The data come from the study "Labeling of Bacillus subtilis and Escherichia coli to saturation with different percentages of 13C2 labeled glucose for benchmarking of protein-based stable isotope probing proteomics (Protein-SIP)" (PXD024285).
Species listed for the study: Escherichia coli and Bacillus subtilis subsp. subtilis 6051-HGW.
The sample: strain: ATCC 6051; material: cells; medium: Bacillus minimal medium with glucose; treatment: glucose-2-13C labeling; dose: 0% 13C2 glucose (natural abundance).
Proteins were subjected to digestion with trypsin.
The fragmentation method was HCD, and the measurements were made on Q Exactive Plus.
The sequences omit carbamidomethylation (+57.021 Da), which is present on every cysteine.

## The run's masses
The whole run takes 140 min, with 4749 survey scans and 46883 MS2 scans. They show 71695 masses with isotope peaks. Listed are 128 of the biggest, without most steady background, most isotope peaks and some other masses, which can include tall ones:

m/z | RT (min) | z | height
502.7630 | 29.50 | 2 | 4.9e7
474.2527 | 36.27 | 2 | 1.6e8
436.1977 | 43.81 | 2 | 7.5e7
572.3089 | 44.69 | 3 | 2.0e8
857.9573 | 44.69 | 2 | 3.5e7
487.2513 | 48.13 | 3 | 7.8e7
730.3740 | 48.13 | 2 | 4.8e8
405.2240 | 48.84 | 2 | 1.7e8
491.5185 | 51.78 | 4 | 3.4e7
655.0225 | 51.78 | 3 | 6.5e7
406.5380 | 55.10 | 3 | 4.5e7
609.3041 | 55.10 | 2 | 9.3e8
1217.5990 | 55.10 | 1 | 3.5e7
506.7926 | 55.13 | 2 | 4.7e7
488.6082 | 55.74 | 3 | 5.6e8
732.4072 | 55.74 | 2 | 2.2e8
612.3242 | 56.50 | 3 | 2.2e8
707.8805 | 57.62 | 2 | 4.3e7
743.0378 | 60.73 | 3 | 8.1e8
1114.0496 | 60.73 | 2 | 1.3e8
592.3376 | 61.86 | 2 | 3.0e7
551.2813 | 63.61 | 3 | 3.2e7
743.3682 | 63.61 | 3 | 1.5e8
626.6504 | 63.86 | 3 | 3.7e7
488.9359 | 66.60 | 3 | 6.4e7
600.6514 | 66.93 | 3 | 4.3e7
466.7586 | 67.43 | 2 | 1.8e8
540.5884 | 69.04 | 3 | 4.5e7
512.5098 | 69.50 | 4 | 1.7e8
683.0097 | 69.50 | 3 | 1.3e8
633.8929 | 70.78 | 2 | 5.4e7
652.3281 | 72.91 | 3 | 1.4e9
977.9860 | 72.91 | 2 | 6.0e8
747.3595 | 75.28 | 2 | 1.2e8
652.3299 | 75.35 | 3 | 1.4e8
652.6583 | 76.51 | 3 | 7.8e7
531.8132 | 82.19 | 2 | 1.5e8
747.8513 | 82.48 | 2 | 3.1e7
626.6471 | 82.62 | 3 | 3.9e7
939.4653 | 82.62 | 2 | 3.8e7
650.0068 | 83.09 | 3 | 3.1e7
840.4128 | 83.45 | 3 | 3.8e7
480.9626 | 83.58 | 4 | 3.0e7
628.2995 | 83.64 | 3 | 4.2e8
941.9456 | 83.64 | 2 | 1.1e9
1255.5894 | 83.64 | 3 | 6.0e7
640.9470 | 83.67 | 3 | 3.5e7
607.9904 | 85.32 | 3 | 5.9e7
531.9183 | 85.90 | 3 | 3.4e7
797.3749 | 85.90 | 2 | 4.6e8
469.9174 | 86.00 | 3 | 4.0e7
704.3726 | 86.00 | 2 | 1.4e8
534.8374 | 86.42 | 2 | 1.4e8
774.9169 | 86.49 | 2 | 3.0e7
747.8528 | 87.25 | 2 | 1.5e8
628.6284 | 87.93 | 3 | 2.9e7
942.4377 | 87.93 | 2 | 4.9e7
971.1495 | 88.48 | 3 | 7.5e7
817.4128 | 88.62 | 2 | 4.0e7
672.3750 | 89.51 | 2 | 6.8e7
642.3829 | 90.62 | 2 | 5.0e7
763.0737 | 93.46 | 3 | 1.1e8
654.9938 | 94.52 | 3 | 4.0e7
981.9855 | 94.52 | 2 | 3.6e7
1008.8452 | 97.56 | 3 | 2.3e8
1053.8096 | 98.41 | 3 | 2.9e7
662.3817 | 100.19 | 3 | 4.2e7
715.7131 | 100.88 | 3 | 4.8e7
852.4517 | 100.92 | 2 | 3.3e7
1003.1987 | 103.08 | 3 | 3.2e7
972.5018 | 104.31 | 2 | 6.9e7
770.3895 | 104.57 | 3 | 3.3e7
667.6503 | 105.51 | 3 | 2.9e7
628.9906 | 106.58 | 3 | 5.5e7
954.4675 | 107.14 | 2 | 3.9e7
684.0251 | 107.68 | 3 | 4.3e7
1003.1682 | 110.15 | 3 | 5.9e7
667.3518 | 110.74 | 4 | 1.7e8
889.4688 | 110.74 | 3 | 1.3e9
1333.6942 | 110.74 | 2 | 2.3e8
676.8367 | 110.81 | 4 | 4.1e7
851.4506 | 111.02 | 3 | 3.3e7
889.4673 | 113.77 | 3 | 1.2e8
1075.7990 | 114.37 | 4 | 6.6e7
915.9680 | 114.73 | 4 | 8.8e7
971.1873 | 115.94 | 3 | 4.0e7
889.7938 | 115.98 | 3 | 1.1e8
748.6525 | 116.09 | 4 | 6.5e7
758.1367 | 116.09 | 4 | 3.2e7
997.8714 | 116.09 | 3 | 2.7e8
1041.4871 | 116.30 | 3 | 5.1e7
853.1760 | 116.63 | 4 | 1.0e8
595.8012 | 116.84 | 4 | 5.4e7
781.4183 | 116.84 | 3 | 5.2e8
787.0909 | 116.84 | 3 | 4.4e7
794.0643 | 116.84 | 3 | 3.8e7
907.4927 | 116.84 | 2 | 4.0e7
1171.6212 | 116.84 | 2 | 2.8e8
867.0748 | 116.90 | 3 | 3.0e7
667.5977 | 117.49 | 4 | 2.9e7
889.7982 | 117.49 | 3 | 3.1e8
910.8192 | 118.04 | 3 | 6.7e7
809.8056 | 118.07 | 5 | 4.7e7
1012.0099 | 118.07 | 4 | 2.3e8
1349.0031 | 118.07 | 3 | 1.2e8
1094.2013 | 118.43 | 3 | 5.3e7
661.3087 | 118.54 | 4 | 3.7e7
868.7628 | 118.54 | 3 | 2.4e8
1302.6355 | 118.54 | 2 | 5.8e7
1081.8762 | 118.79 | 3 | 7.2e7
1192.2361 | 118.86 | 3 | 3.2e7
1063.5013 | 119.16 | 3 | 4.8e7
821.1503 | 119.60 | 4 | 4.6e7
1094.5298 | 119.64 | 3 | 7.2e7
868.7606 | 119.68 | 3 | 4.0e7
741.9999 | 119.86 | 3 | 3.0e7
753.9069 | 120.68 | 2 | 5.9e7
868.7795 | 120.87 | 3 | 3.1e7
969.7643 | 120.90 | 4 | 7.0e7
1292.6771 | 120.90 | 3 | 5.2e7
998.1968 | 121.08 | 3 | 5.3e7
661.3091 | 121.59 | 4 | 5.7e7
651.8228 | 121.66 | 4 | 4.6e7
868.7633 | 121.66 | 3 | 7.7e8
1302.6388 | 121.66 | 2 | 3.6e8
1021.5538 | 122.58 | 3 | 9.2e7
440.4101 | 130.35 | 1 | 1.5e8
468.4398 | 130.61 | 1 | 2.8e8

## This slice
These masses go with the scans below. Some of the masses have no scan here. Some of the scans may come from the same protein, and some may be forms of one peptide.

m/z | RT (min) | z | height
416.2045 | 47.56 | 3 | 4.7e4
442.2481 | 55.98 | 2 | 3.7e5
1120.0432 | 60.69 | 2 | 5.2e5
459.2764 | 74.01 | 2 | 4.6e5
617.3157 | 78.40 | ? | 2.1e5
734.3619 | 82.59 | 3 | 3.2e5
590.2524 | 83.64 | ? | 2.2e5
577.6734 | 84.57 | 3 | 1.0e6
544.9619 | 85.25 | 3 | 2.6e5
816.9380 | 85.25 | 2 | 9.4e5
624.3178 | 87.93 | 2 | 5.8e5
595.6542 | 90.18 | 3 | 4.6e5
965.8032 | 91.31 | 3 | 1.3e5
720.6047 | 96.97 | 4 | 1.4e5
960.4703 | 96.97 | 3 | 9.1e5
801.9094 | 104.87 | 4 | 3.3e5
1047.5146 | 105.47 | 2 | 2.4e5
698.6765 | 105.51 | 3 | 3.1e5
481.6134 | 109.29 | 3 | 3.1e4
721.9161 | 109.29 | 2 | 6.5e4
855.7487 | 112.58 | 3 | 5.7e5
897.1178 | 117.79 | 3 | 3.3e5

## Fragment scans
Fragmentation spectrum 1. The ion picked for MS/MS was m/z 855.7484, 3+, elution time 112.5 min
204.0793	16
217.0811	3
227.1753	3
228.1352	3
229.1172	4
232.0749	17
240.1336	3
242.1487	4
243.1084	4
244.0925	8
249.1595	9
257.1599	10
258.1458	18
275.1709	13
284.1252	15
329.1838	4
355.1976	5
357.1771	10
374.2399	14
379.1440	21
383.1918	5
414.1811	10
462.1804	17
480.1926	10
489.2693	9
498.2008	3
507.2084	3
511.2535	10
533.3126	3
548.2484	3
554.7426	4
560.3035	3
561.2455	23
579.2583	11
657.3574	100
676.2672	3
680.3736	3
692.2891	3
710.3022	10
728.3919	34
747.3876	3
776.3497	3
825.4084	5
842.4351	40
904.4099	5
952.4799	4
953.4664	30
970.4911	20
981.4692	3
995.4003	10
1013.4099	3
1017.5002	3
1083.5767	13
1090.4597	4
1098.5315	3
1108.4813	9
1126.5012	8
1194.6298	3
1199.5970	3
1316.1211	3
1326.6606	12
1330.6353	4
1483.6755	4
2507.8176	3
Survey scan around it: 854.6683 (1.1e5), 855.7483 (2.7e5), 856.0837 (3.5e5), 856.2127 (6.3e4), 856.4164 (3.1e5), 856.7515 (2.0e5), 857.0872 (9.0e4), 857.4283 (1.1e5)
Sequences that fit:
1. CAFTVMTDSLLDQLQNAPADVQK, firm
Source protein: Isochorismatase (dhbB, P45743)
Peak identities: 204.0793 a2; 217.0811 internal-TD; 227.1753 internal-LL; 228.1352 internal-VQ; 229.1172 internal-LD; 232.0749 b2; 240.1336 internal-APA; 242.1487 internal-QL; 243.1084 internal-QN; 244.0925 internal-DQ; 257.1599 y2-H2O; 258.1458 y2-NH3; 275.1709 y2; 284.1252 internal-PAD; 329.1838 y6^2+; 357.1771 internal-LDQ; 374.2399 y3; 379.1440 b3; 383.1918 internal-PADV; 462.1804 b4-H2O; 480.1926 b4; 489.2693 y4; 511.2535 internal-PADVQ; 560.3035 y5; 561.2455 b5-H2O; 579.2583 b5; 657.3574 y6; 692.2891 b6-H2O; 710.3022 b6; 728.3919 y7; 825.4084 y8-NH3; 842.4351 y8; 952.4799 y9-H2O; 953.4664 y9-NH3; 970.4911 y9; 995.4003 b9-H2O; 1013.4099 b9; 1083.5767 y10; 1108.4813 b10-H2O; 1126.5012 b10; 1326.6606 y12

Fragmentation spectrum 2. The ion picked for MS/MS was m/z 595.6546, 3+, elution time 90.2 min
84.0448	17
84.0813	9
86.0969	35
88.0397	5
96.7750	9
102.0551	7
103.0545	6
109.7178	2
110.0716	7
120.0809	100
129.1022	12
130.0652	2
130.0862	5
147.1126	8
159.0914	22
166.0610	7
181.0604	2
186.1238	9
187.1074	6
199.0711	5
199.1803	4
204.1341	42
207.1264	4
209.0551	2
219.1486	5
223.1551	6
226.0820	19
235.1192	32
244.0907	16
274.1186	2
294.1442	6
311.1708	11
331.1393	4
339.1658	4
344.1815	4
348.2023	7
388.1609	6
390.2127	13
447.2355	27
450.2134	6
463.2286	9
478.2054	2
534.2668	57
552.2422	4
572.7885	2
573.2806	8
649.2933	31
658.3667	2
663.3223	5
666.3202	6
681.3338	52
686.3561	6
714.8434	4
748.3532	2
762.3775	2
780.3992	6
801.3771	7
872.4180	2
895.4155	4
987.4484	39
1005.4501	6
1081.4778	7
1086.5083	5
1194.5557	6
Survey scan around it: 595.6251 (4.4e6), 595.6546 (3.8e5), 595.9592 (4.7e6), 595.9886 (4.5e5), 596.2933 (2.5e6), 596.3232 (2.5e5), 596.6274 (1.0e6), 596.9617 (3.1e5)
Sequences that fit:
1. IITELAPEDDDLVLTK, tentative
Source protein: Isochorismatase (dhbB, P45743), if the peptide is right
Peak identities: 84.0448 immonium E-H2O; 84.0813 immonium K-NH3; 86.0969 immonium L/I; 88.0397 immonium D; 102.0551 immonium E; 129.1022 y1-H2O; 130.0862 y1-NH3; 147.1126 y1; 199.1803 a2; 572.7885 y10^2+; 1194.5557 b11-H2O

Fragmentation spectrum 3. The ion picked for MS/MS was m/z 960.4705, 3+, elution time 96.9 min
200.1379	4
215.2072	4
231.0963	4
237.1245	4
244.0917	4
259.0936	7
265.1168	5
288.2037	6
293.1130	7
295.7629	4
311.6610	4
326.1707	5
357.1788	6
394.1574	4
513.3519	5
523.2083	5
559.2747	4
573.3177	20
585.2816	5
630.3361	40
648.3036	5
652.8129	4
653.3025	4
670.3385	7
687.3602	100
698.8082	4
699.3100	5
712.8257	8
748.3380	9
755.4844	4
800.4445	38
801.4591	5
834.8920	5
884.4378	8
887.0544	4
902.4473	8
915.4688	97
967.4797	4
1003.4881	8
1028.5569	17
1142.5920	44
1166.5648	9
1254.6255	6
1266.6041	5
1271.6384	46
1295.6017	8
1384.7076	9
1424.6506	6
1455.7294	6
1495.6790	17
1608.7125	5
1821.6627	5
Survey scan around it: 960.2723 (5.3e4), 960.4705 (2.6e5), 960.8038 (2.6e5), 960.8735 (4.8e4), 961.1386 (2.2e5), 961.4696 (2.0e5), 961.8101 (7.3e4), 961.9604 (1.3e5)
Sequences that fit:
1. ETISKEDVTYEEAIENIDIGGPGMLR, firm
Source protein: Bifunctional purine biosynthesis protein PurH (purH, P12048)
Peak identities: 231.0963 b2; 237.1245 internal-TY-CO; 244.0917 internal-EN; 259.0936 internal-EE; 265.1168 internal-TY; 288.2037 y2; 293.1130 internal-YE; 326.1707 b3-H2O; 357.1788 internal-IEN; 394.1574 internal-TYE; 573.3177 y5; 630.3361 y6; 648.3036 b11^2+; 670.3385 b6-H2O; 687.3602 y7; 712.8257 b12^2+; 748.3380 b13^2+; 800.4445 y8; 884.4378 b8-H2O; 902.4473 b8; 915.4688 y9; 1003.4881 b9; 1028.5569 y10; 1142.5920 y11; 1166.5648 b10; 1254.6255 y12-NH3; 1271.6384 y12; 1295.6017 b11; 1384.7076 y13; 1424.6506 b12; 1495.6790 b13

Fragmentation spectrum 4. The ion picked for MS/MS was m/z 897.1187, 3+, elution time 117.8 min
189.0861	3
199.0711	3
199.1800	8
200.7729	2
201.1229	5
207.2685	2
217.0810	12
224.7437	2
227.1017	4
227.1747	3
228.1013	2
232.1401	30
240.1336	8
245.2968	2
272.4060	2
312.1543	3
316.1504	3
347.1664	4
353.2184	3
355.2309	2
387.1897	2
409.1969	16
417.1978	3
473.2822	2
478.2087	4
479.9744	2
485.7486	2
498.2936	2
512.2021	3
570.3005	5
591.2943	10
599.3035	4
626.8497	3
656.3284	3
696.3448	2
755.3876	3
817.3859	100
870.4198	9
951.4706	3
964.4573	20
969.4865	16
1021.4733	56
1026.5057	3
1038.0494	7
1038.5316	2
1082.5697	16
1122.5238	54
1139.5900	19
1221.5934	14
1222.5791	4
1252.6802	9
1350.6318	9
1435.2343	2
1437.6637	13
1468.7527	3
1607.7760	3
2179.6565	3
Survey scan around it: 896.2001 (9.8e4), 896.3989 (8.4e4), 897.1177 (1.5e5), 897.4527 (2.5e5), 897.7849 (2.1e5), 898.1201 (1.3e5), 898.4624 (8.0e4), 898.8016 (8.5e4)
Sequences that fit:
1. LLQEN[+0.9840]GVDVIGISEVTGFPEIMDGR, firm
Source protein: Bifunctional purine biosynthesis protein PurH (purH, P12048)
Peak identities: 189.0861 internal-SE-CO; 199.0711 internal-SE-H2O; 199.1800 a2; 201.1229 internal-IS; 217.0810 internal-SE; 227.1017 internal-PE; 227.1747 b2; 232.1401 y2; 316.1504 internal-SEV; 347.1664 y3; 355.2309 b3; 387.1897 internal-GISE; 409.1969 y7^2+; 417.1978 internal-SEVT; 478.2087 y4; 591.2943 y5; 599.3035 b5; 656.3284 b6; 755.3876 b7; 817.3859 y7; 870.4198 b8; 951.4706 b9-H2O; 964.4573 y8; 969.4865 b9; 1021.4733 y9; 1082.5697 b10; 1122.5238 y10; 1139.5900 b11; 1221.5934 y11; 1252.6802 b12; 1350.6318 y12; 1437.6637 y13; 1468.7527 b14; 1607.7760 y15

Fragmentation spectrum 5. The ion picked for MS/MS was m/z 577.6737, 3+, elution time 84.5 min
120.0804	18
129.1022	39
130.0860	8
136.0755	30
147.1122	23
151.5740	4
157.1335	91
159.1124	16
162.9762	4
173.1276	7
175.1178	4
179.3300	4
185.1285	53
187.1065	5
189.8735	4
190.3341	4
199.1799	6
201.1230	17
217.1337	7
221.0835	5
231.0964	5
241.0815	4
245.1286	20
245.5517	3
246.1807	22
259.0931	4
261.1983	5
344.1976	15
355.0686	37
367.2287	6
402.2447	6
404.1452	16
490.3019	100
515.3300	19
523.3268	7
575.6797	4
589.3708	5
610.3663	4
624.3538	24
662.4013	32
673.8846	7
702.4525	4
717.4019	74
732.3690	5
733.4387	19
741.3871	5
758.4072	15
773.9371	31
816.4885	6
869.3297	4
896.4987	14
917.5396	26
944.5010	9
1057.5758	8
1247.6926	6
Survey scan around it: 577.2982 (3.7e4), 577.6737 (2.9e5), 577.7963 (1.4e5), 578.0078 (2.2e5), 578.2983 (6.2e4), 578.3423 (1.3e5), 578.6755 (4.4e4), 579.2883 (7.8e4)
Sequences that fit:
1. ALISVSDKTNLVPFVK, firm
Source protein: Bifunctional purine biosynthesis protein PurH (purH, P12048)
Peak identities: 120.0804 immonium F; 129.1022 y1-H2O; 130.0860 y1-NH3; 147.1122 y1; 157.1335 a2; 159.1124 internal-SV-CO; 173.1276 internal-IS-CO; 185.1285 b2; 187.1065 internal-SV; 201.1230 internal-IS; 217.1337 internal-PF-CO; 245.1286 internal-PF; 246.1807 y2; 344.1976 internal-VPF; 367.2287 b4-H2O; 490.3019 y4; 523.3268 y9^2+; 589.3708 y5; 624.3538 y11^2+; 673.8846 y12^2+; 702.4525 y6; 717.4019 y13^2+; 773.9371 y14^2+; 816.4885 y7; 917.5396 y8; 1247.6926 y11

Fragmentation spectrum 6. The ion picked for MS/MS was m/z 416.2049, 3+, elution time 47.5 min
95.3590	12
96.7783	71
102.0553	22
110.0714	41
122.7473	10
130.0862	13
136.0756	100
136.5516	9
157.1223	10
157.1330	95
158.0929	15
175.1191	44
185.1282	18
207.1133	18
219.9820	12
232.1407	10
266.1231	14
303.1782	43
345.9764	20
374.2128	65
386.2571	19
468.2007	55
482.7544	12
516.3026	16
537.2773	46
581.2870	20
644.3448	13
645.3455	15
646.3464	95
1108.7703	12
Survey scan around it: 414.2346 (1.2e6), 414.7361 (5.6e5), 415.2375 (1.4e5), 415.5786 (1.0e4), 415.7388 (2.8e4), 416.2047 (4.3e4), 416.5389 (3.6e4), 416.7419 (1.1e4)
Sequences that fit:
1. HQMALEYAAGR, firm
Source protein: Isochorismatase (dhbB, P45743)
Peak identities: 102.0553 immonium E; 110.0714 immonium H; 136.0756 immonium Y; 157.1330 internal-AL-CO; 158.0929 y1-NH3; 175.1191 y1; 185.1282 internal-AL; 232.1407 y2; 266.1231 b2; 303.1782 y3; 374.2128 y4; 468.2007 b4; 537.2773 y5; 581.2870 b5

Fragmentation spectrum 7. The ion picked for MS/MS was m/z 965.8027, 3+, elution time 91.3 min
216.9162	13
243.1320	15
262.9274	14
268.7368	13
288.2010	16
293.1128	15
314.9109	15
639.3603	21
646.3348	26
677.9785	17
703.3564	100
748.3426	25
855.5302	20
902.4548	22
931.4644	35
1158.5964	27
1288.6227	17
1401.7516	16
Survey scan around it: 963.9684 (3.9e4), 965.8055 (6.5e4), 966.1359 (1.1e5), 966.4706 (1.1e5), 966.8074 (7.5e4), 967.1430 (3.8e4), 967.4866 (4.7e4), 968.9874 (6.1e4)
Compared with scan 3, this peptide measures about 16.00 Da heavier. The peaks in common include that scan's b8, b13^2+ and y2. Shifted by that mass: that scan's y6 to 646.3348, y7 to 703.3564, y9 to 931.4644, y11 to 1158.5964.
Sequences that fit:
1. ETISKEDVTYEEAIENIDIGGPGM[+15.9949]LR, good
Source protein: Bifunctional purine biosynthesis protein PurH (purH, P12048)
Peak identities: 243.1320 internal-IE; 288.2010 y2; 293.1128 internal-YE; 639.3603 y7-CH4SO; 646.3348 y6; 703.3564 y7; 748.3426 b13^2+; 902.4548 b8; 931.4644 y9; 1158.5964 y11

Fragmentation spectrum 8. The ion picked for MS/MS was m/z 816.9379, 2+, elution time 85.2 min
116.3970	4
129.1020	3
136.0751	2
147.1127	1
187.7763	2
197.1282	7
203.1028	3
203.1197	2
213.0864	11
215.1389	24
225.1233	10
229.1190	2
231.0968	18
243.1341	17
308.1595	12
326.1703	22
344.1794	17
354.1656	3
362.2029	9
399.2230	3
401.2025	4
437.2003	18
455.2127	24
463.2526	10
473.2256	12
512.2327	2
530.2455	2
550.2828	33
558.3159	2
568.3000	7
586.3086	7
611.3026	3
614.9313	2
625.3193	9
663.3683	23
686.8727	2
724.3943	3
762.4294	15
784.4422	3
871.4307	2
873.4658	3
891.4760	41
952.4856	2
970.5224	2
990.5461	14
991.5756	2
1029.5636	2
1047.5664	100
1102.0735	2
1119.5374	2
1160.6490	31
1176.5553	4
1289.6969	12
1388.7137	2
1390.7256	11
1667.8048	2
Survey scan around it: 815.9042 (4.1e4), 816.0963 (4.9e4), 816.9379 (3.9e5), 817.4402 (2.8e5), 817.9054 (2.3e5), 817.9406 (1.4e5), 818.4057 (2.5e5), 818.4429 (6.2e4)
Sequences that fit:
1. ELTELGVEVISTGGTK, firm
Source protein: Bifunctional purine biosynthesis protein PurH (purH, P12048)
Peak identities: 129.1020 y1-H2O; 147.1127 y1; 203.1028 internal-TE-CO; 213.0864 internal-TE-H2O; 215.1389 a2; 225.1233 b2-H2O; 229.1190 internal-VE; 231.0968 internal-TE; 243.1341 b2; 326.1703 b3-H2O; 344.1794 b3; 362.2029 y4; 399.2230 internal-ELGV; 401.2025 internal-TELG; 455.2127 b4-H2O; 463.2526 y5; 473.2256 b4; 550.2828 y6; 558.3159 a5; 568.3000 b5-H2O; 586.3086 b5; 625.3193 b6-H2O; 663.3683 y7; 686.8727 y14-H2O^2+; 724.3943 b7-H2O; 762.4294 y8; 871.4307 b8; 873.4658 y9-H2O; 891.4760 y9; 952.4856 b9-H2O; 970.5224 b9; 990.5461 y10; 1029.5636 y11-H2O; 1047.5664 y11; 1160.6490 y12; 1289.6969 y13; 1390.7256 y14

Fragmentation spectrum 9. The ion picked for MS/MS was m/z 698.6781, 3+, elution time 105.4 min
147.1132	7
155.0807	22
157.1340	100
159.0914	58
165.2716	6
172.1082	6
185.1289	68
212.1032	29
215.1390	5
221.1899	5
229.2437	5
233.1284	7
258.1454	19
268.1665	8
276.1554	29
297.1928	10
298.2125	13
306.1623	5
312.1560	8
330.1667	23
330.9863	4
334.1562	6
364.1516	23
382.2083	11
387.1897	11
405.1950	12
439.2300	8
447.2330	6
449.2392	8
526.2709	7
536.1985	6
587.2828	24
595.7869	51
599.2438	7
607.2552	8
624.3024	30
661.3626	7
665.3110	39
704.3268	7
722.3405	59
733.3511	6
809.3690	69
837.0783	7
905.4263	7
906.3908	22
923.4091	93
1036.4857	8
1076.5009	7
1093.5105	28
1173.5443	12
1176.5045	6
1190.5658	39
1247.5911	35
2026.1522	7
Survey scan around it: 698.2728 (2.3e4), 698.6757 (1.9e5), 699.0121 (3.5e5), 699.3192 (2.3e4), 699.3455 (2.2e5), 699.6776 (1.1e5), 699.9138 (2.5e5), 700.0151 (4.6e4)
Sequences that fit:
1. ALLTDFWGPGLNSGPYEEK, firm
Source protein: Isochorismatase (dhbB, P45743)
Peak identities: 147.1132 y1; 155.0807 internal-GP; 157.1340 a2; 159.0914 immonium W; 185.1289 b2; 212.1032 internal-GPG; 215.1390 internal-LT; 258.1454 y2-H2O; 268.1665 internal-PGL; 276.1554 y2; 298.2125 b3; 306.1623 internal-FW-CO; 312.1560 internal-LTD-H2O; 330.1667 internal-LTD; 334.1562 internal-FW; 364.1516 internal-TDF; 382.2083 internal-PGLN; 387.1897 y3-H2O; 405.1950 y3; 587.2828 y11-NH3^2+; 595.7869 y11^2+; 624.3024 y12^2+; 661.3626 b6; 665.3110 y5; 704.3268 y6-H2O; 722.3405 y6; 809.3690 y7; 906.3908 y8-NH3; 923.4091 y8; 1036.4857 y9; 1076.5009 y10-NH3; 1093.5105 y10; 1173.5443 y11-NH3; 1190.5658 y11; 1247.5911 y12

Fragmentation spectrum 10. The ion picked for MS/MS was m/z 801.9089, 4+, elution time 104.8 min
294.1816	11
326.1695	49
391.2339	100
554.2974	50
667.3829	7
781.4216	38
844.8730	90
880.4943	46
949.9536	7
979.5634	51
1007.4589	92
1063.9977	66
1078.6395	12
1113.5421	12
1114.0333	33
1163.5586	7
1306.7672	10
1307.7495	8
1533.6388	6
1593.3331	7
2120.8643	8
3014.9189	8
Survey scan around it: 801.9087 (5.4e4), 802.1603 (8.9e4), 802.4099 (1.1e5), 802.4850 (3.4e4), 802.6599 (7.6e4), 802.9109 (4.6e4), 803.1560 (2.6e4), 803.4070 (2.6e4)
Sequences that fit:
1. GNEEHMAQINEHGIQPIDLVVVNLYPFK, good
Source protein: Bifunctional purine biosynthesis protein PurH (purH, P12048)
Peak identities: 294.1816 y2; 326.1695 internal-PID; 391.2339 y3; 554.2974 y4; 667.3829 y5; 781.4216 y6; 844.8730 b15^2+; 880.4943 y7; 949.9536 b17^2+; 979.5634 y8; 1007.4589 b18^2+; 1063.9977 b19^2+; 1078.6395 y9; 1113.5421 b20^2+

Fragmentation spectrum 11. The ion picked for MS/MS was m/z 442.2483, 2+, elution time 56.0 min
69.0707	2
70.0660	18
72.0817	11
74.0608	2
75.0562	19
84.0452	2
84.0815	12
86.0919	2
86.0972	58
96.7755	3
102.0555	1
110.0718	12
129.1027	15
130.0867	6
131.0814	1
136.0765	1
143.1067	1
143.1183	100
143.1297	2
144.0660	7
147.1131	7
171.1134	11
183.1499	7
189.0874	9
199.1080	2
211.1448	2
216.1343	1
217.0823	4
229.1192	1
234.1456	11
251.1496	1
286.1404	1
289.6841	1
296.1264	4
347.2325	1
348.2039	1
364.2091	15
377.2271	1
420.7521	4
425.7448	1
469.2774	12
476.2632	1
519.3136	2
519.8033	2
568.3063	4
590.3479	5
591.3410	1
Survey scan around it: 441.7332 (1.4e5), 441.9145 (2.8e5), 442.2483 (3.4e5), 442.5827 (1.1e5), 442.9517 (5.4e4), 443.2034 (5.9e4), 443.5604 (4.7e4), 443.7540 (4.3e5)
Sequences that fit:
1. SKAYSISK, tentative
Source protein: Prephenate decarboxylase (bacA, Q8KWT6), if the peptide is right
Peak identities: 84.0815 immonium K-NH3; 86.0972 immonium L/I; 129.1027 y1-H2O; 130.0867 y1-NH3; 136.0765 immonium Y; 147.1131 y1; 199.1080 b2-NH3; 216.1343 b2; 234.1456 y2; 347.2325 y3

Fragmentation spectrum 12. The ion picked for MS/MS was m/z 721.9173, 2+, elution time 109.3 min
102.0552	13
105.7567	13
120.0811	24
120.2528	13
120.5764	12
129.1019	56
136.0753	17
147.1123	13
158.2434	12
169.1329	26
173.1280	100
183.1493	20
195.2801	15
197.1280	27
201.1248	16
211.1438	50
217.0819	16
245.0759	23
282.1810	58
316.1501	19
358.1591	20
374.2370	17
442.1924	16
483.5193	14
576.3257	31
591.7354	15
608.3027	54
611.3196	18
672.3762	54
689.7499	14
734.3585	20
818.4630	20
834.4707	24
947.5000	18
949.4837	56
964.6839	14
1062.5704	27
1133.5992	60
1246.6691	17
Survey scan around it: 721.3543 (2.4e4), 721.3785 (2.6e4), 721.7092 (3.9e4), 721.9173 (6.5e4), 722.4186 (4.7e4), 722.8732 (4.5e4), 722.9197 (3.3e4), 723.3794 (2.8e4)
Sequences that fit:
1. VPLALDLLGAGEFK, firm
Source protein: Biofilm-surface layer protein A (bslA, P71014)
Peak identities: 102.0552 immonium E; 120.0811 immonium F; 129.1019 y1-H2O; 147.1123 y1; 169.1329 a2; 197.1280 b2; 282.1810 internal-PLA; 608.3027 y6; 672.3762 y13^2+; 834.4707 y8; 949.4837 y9; 1062.5704 y10; 1133.5992 y11

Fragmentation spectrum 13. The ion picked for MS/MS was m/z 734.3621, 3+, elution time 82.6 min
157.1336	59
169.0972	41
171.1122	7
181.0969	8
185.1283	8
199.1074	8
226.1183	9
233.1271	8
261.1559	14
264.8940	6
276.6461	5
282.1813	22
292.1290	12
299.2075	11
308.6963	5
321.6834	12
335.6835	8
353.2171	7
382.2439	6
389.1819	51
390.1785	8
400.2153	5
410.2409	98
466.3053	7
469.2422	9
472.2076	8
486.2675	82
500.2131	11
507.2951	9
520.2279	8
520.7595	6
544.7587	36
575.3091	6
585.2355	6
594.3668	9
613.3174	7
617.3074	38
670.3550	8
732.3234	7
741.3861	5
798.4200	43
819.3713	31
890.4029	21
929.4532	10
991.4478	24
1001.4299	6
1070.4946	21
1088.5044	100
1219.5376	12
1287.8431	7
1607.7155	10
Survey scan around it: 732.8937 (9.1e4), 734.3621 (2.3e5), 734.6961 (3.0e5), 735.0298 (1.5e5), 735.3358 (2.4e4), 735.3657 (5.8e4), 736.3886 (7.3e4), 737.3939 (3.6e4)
Sequences that fit:
1. AIPAIQPYQMPTASDMPQNK, firm
Source protein: Isochorismatase (dhbB, P45743)
Peak identities: 157.1336 a2; 169.0972 internal-PA; 171.1122 internal-PT-CO; 181.0969 internal-PT-H2O; 185.1283 b2; 199.1074 internal-PT; 226.1183 internal-QP; 261.1559 y2; 282.1813 b3; 292.1290 internal-YQ; 353.2171 b4; 389.1819 internal-QPY; 410.2409 internal-PAIQ; 466.3053 b5; 469.2422 y4-NH3; 472.2076 internal-PTASD; 486.2675 y4; 507.2951 internal-PAIQP; 544.7587 y10^2+; 594.3668 b6; 617.3074 y5; 670.3550 internal-PAIQPY; 732.3234 y6; 819.3713 y7; 890.4029 y8; 991.4478 y9; 1070.4946 y10-H2O; 1088.5044 y10; 1219.5376 y11; 1607.7155 y14

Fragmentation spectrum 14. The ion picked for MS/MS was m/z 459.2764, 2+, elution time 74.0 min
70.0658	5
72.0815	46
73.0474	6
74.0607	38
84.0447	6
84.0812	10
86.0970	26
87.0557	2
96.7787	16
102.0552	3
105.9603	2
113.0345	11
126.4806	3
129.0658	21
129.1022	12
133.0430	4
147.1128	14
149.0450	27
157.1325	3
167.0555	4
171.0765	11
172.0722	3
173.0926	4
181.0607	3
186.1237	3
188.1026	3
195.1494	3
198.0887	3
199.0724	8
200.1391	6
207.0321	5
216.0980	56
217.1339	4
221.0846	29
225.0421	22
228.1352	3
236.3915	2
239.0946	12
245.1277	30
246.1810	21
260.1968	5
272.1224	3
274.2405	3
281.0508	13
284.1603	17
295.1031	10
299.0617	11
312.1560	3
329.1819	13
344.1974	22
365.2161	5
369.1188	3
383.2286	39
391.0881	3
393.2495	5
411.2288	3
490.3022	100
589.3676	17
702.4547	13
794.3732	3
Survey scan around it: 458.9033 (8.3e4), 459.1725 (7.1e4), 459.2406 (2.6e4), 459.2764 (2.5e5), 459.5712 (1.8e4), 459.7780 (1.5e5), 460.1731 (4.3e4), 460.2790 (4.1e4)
Compared with scan 5, this peptide measures about 813.46 Da lighter. The peaks in common include that scan's y1, y2, y4, y5 and y6.
Sequences that fit:
1. TNLVPFVK, firm
Source protein: Bifunctional purine biosynthesis protein PurH (purH, P12048)
Peak identities: 70.0658 immonium P; 72.0815 immonium V; 74.0607 a1; 84.0812 immonium K-NH3; 86.0970 immonium L/I; 87.0557 immonium N; 129.1022 y1-H2O; 147.1128 y1; 188.1026 a2; 198.0887 b2-H2O; 199.0724 b2-NH3; 200.1391 internal-NL-CO; 216.0980 b2; 217.1339 internal-PF-CO; 228.1352 internal-NL; 245.1277 internal-PF; 246.1810 y2; 312.1560 b3-NH3; 329.1819 b3; 344.1974 internal-VPF; 393.2495 y3; 490.3022 y4; 589.3676 y5; 702.4547 y6

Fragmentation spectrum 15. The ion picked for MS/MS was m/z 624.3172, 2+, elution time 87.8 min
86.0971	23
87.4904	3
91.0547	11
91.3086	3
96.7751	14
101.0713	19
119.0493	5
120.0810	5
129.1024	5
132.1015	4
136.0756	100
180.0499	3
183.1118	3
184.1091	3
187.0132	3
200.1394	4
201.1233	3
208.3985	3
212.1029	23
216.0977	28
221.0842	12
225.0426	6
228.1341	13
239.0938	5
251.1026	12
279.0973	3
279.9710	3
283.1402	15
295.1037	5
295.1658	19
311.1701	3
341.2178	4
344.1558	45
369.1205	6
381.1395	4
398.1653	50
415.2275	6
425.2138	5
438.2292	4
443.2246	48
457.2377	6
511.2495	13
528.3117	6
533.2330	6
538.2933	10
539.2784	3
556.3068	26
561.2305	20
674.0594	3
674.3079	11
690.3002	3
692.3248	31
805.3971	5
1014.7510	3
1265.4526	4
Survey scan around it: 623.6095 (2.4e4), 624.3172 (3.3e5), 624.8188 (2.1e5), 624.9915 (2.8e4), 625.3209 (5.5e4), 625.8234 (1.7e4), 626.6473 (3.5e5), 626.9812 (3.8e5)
Sequences that fit:
1. SQQVLPNADYL, firm
Source protein: Isochorismatase (dhbB, P45743)
Peak identities: 86.0971 immonium L/I; 101.0713 immonium Q; 132.1015 y1; 136.0756 immonium Y; 184.1091 internal-PN-CO; 200.1394 internal-QV-CO; 212.1029 internal-PN; 216.0977 b2; 228.1341 internal-QV; 251.1026 internal-DY-CO; 279.0973 internal-DY; 283.1402 internal-PNA; 295.1658 y2; 341.2178 internal-QVL; 344.1558 b3; 398.1653 internal-PNAD; 415.2275 a4; 425.2138 b4-H2O; 443.2246 b4; 528.3117 a5; 538.2933 b5-H2O; 539.2784 b5-NH3; 556.3068 b5; 561.2305 internal-PNADY; 674.3079 y6-H2O; 692.3248 y6

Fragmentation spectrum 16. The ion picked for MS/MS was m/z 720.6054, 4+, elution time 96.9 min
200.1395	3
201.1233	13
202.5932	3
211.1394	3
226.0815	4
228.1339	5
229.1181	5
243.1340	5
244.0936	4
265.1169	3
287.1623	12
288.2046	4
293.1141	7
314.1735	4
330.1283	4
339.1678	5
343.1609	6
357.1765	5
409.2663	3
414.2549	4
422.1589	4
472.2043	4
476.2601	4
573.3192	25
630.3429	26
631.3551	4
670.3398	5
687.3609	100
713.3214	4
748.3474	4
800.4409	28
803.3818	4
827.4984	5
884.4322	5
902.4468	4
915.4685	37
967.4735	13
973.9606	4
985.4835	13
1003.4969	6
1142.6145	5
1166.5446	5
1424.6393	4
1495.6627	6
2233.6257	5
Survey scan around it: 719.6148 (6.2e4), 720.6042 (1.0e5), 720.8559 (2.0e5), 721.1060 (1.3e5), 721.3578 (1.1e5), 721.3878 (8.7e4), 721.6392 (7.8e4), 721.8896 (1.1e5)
The same neutral mass as scan 3, at another charge and at about the same time. Recurring here: that scan's b13^2+, y2, y5, y6, y7, y8, y9 and y11.
Sequences that fit:
1. ETISKEDVTYEEAIENIDIGGPGMLR, firm
Source protein: Bifunctional purine biosynthesis protein PurH (purH, P12048)
Peak identities: 200.1395 internal-NI-CO; 201.1233 internal-IS; 226.0815 internal-EN-H2O; 228.1339 internal-NI; 229.1181 internal-ID; 243.1340 internal-IE; 244.0936 internal-EN; 265.1169 internal-TY; 287.1623 y5^2+; 288.2046 y2; 293.1141 internal-YE; 314.1735 internal-EAI; 330.1283 internal-EEA; 339.1678 internal-IEN-H2O; 343.1609 internal-NID; 357.1765 internal-IEN; 422.1589 internal-YEE; 472.2043 internal-ENID; 476.2601 y4; 573.3192 y5; 630.3429 y6; 670.3398 b6-H2O; 687.3609 y7; 748.3474 b13^2+; 800.4409 y8; 803.3818 b7; 884.4322 b8-H2O; 902.4468 b8; 915.4685 y9; 973.9606 b17-H2O^2+; 985.4835 b9-H2O; 1003.4969 b9; 1142.6145 y11; 1166.5446 b10; 1424.6393 b12; 1495.6627 b13

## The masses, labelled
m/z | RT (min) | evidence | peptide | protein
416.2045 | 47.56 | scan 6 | HQMALEYAAGR | dhbB
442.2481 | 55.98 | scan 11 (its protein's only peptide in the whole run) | SKAYSISK (only a guess) | bacA, if the peptide is right (rests on one peptide)
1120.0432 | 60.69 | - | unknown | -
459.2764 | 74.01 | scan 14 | TNLVPFVK | purH
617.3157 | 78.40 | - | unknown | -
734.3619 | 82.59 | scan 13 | AIPAIQPYQMPTASDMPQNK | dhbB
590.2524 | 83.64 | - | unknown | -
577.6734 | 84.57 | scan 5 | ALISVSDKTNLVPFVK | purH
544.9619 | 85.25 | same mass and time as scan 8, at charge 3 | ELTELGVEVISTGGTK | purH
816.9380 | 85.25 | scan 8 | ELTELGVEVISTGGTK | purH
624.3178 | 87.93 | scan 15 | SQQVLPNADYL | dhbB
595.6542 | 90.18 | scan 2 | IITELAPEDDDLVLTK (uncertain) | dhbB, if the peptide is right
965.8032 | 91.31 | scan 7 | ETISKEDVTYEEAIENIDIGGPGM[+15.9949]LR | purH
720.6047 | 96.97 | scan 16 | ETISKEDVTYEEAIENIDIGGPGMLR | purH
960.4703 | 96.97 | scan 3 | ETISKEDVTYEEAIENIDIGGPGMLR | purH
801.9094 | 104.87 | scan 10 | GNEEHMAQINEHGIQPIDLVVVNLYPFK | purH
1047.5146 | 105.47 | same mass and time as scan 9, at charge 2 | ALLTDFWGPGLNSGPYEEK | dhbB
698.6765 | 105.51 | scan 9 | ALLTDFWGPGLNSGPYEEK | dhbB
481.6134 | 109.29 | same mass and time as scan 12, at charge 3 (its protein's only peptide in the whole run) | VPLALDLLGAGEFK | bslA (rests on one peptide)
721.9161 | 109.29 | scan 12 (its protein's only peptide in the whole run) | VPLALDLLGAGEFK | bslA (rests on one peptide)
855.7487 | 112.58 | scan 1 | CAFTVMTDSLLDQLQNAPADVQK | dhbB
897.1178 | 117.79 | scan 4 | LLQEN[+0.9840]GVDVIGISEVTGFPEIMDGR | purH

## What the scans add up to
- Scans 1, 6, 9, 13 and 15: 5 peptides of Isochorismatase (dhbB, P45743). These scans cover residues 2-21, 89-107, 186-219 and 302-312 of its 312 residues. Scan 2 may belong here too.
- Scans 3, 4, 5, 7, 8, 10, 14 and 16: 6 peptides of Bifunctional purine biosynthesis protein PurH (purH, P12048). These scans cover residues 6-37, 39-63 and 80-133 of its 512 residues.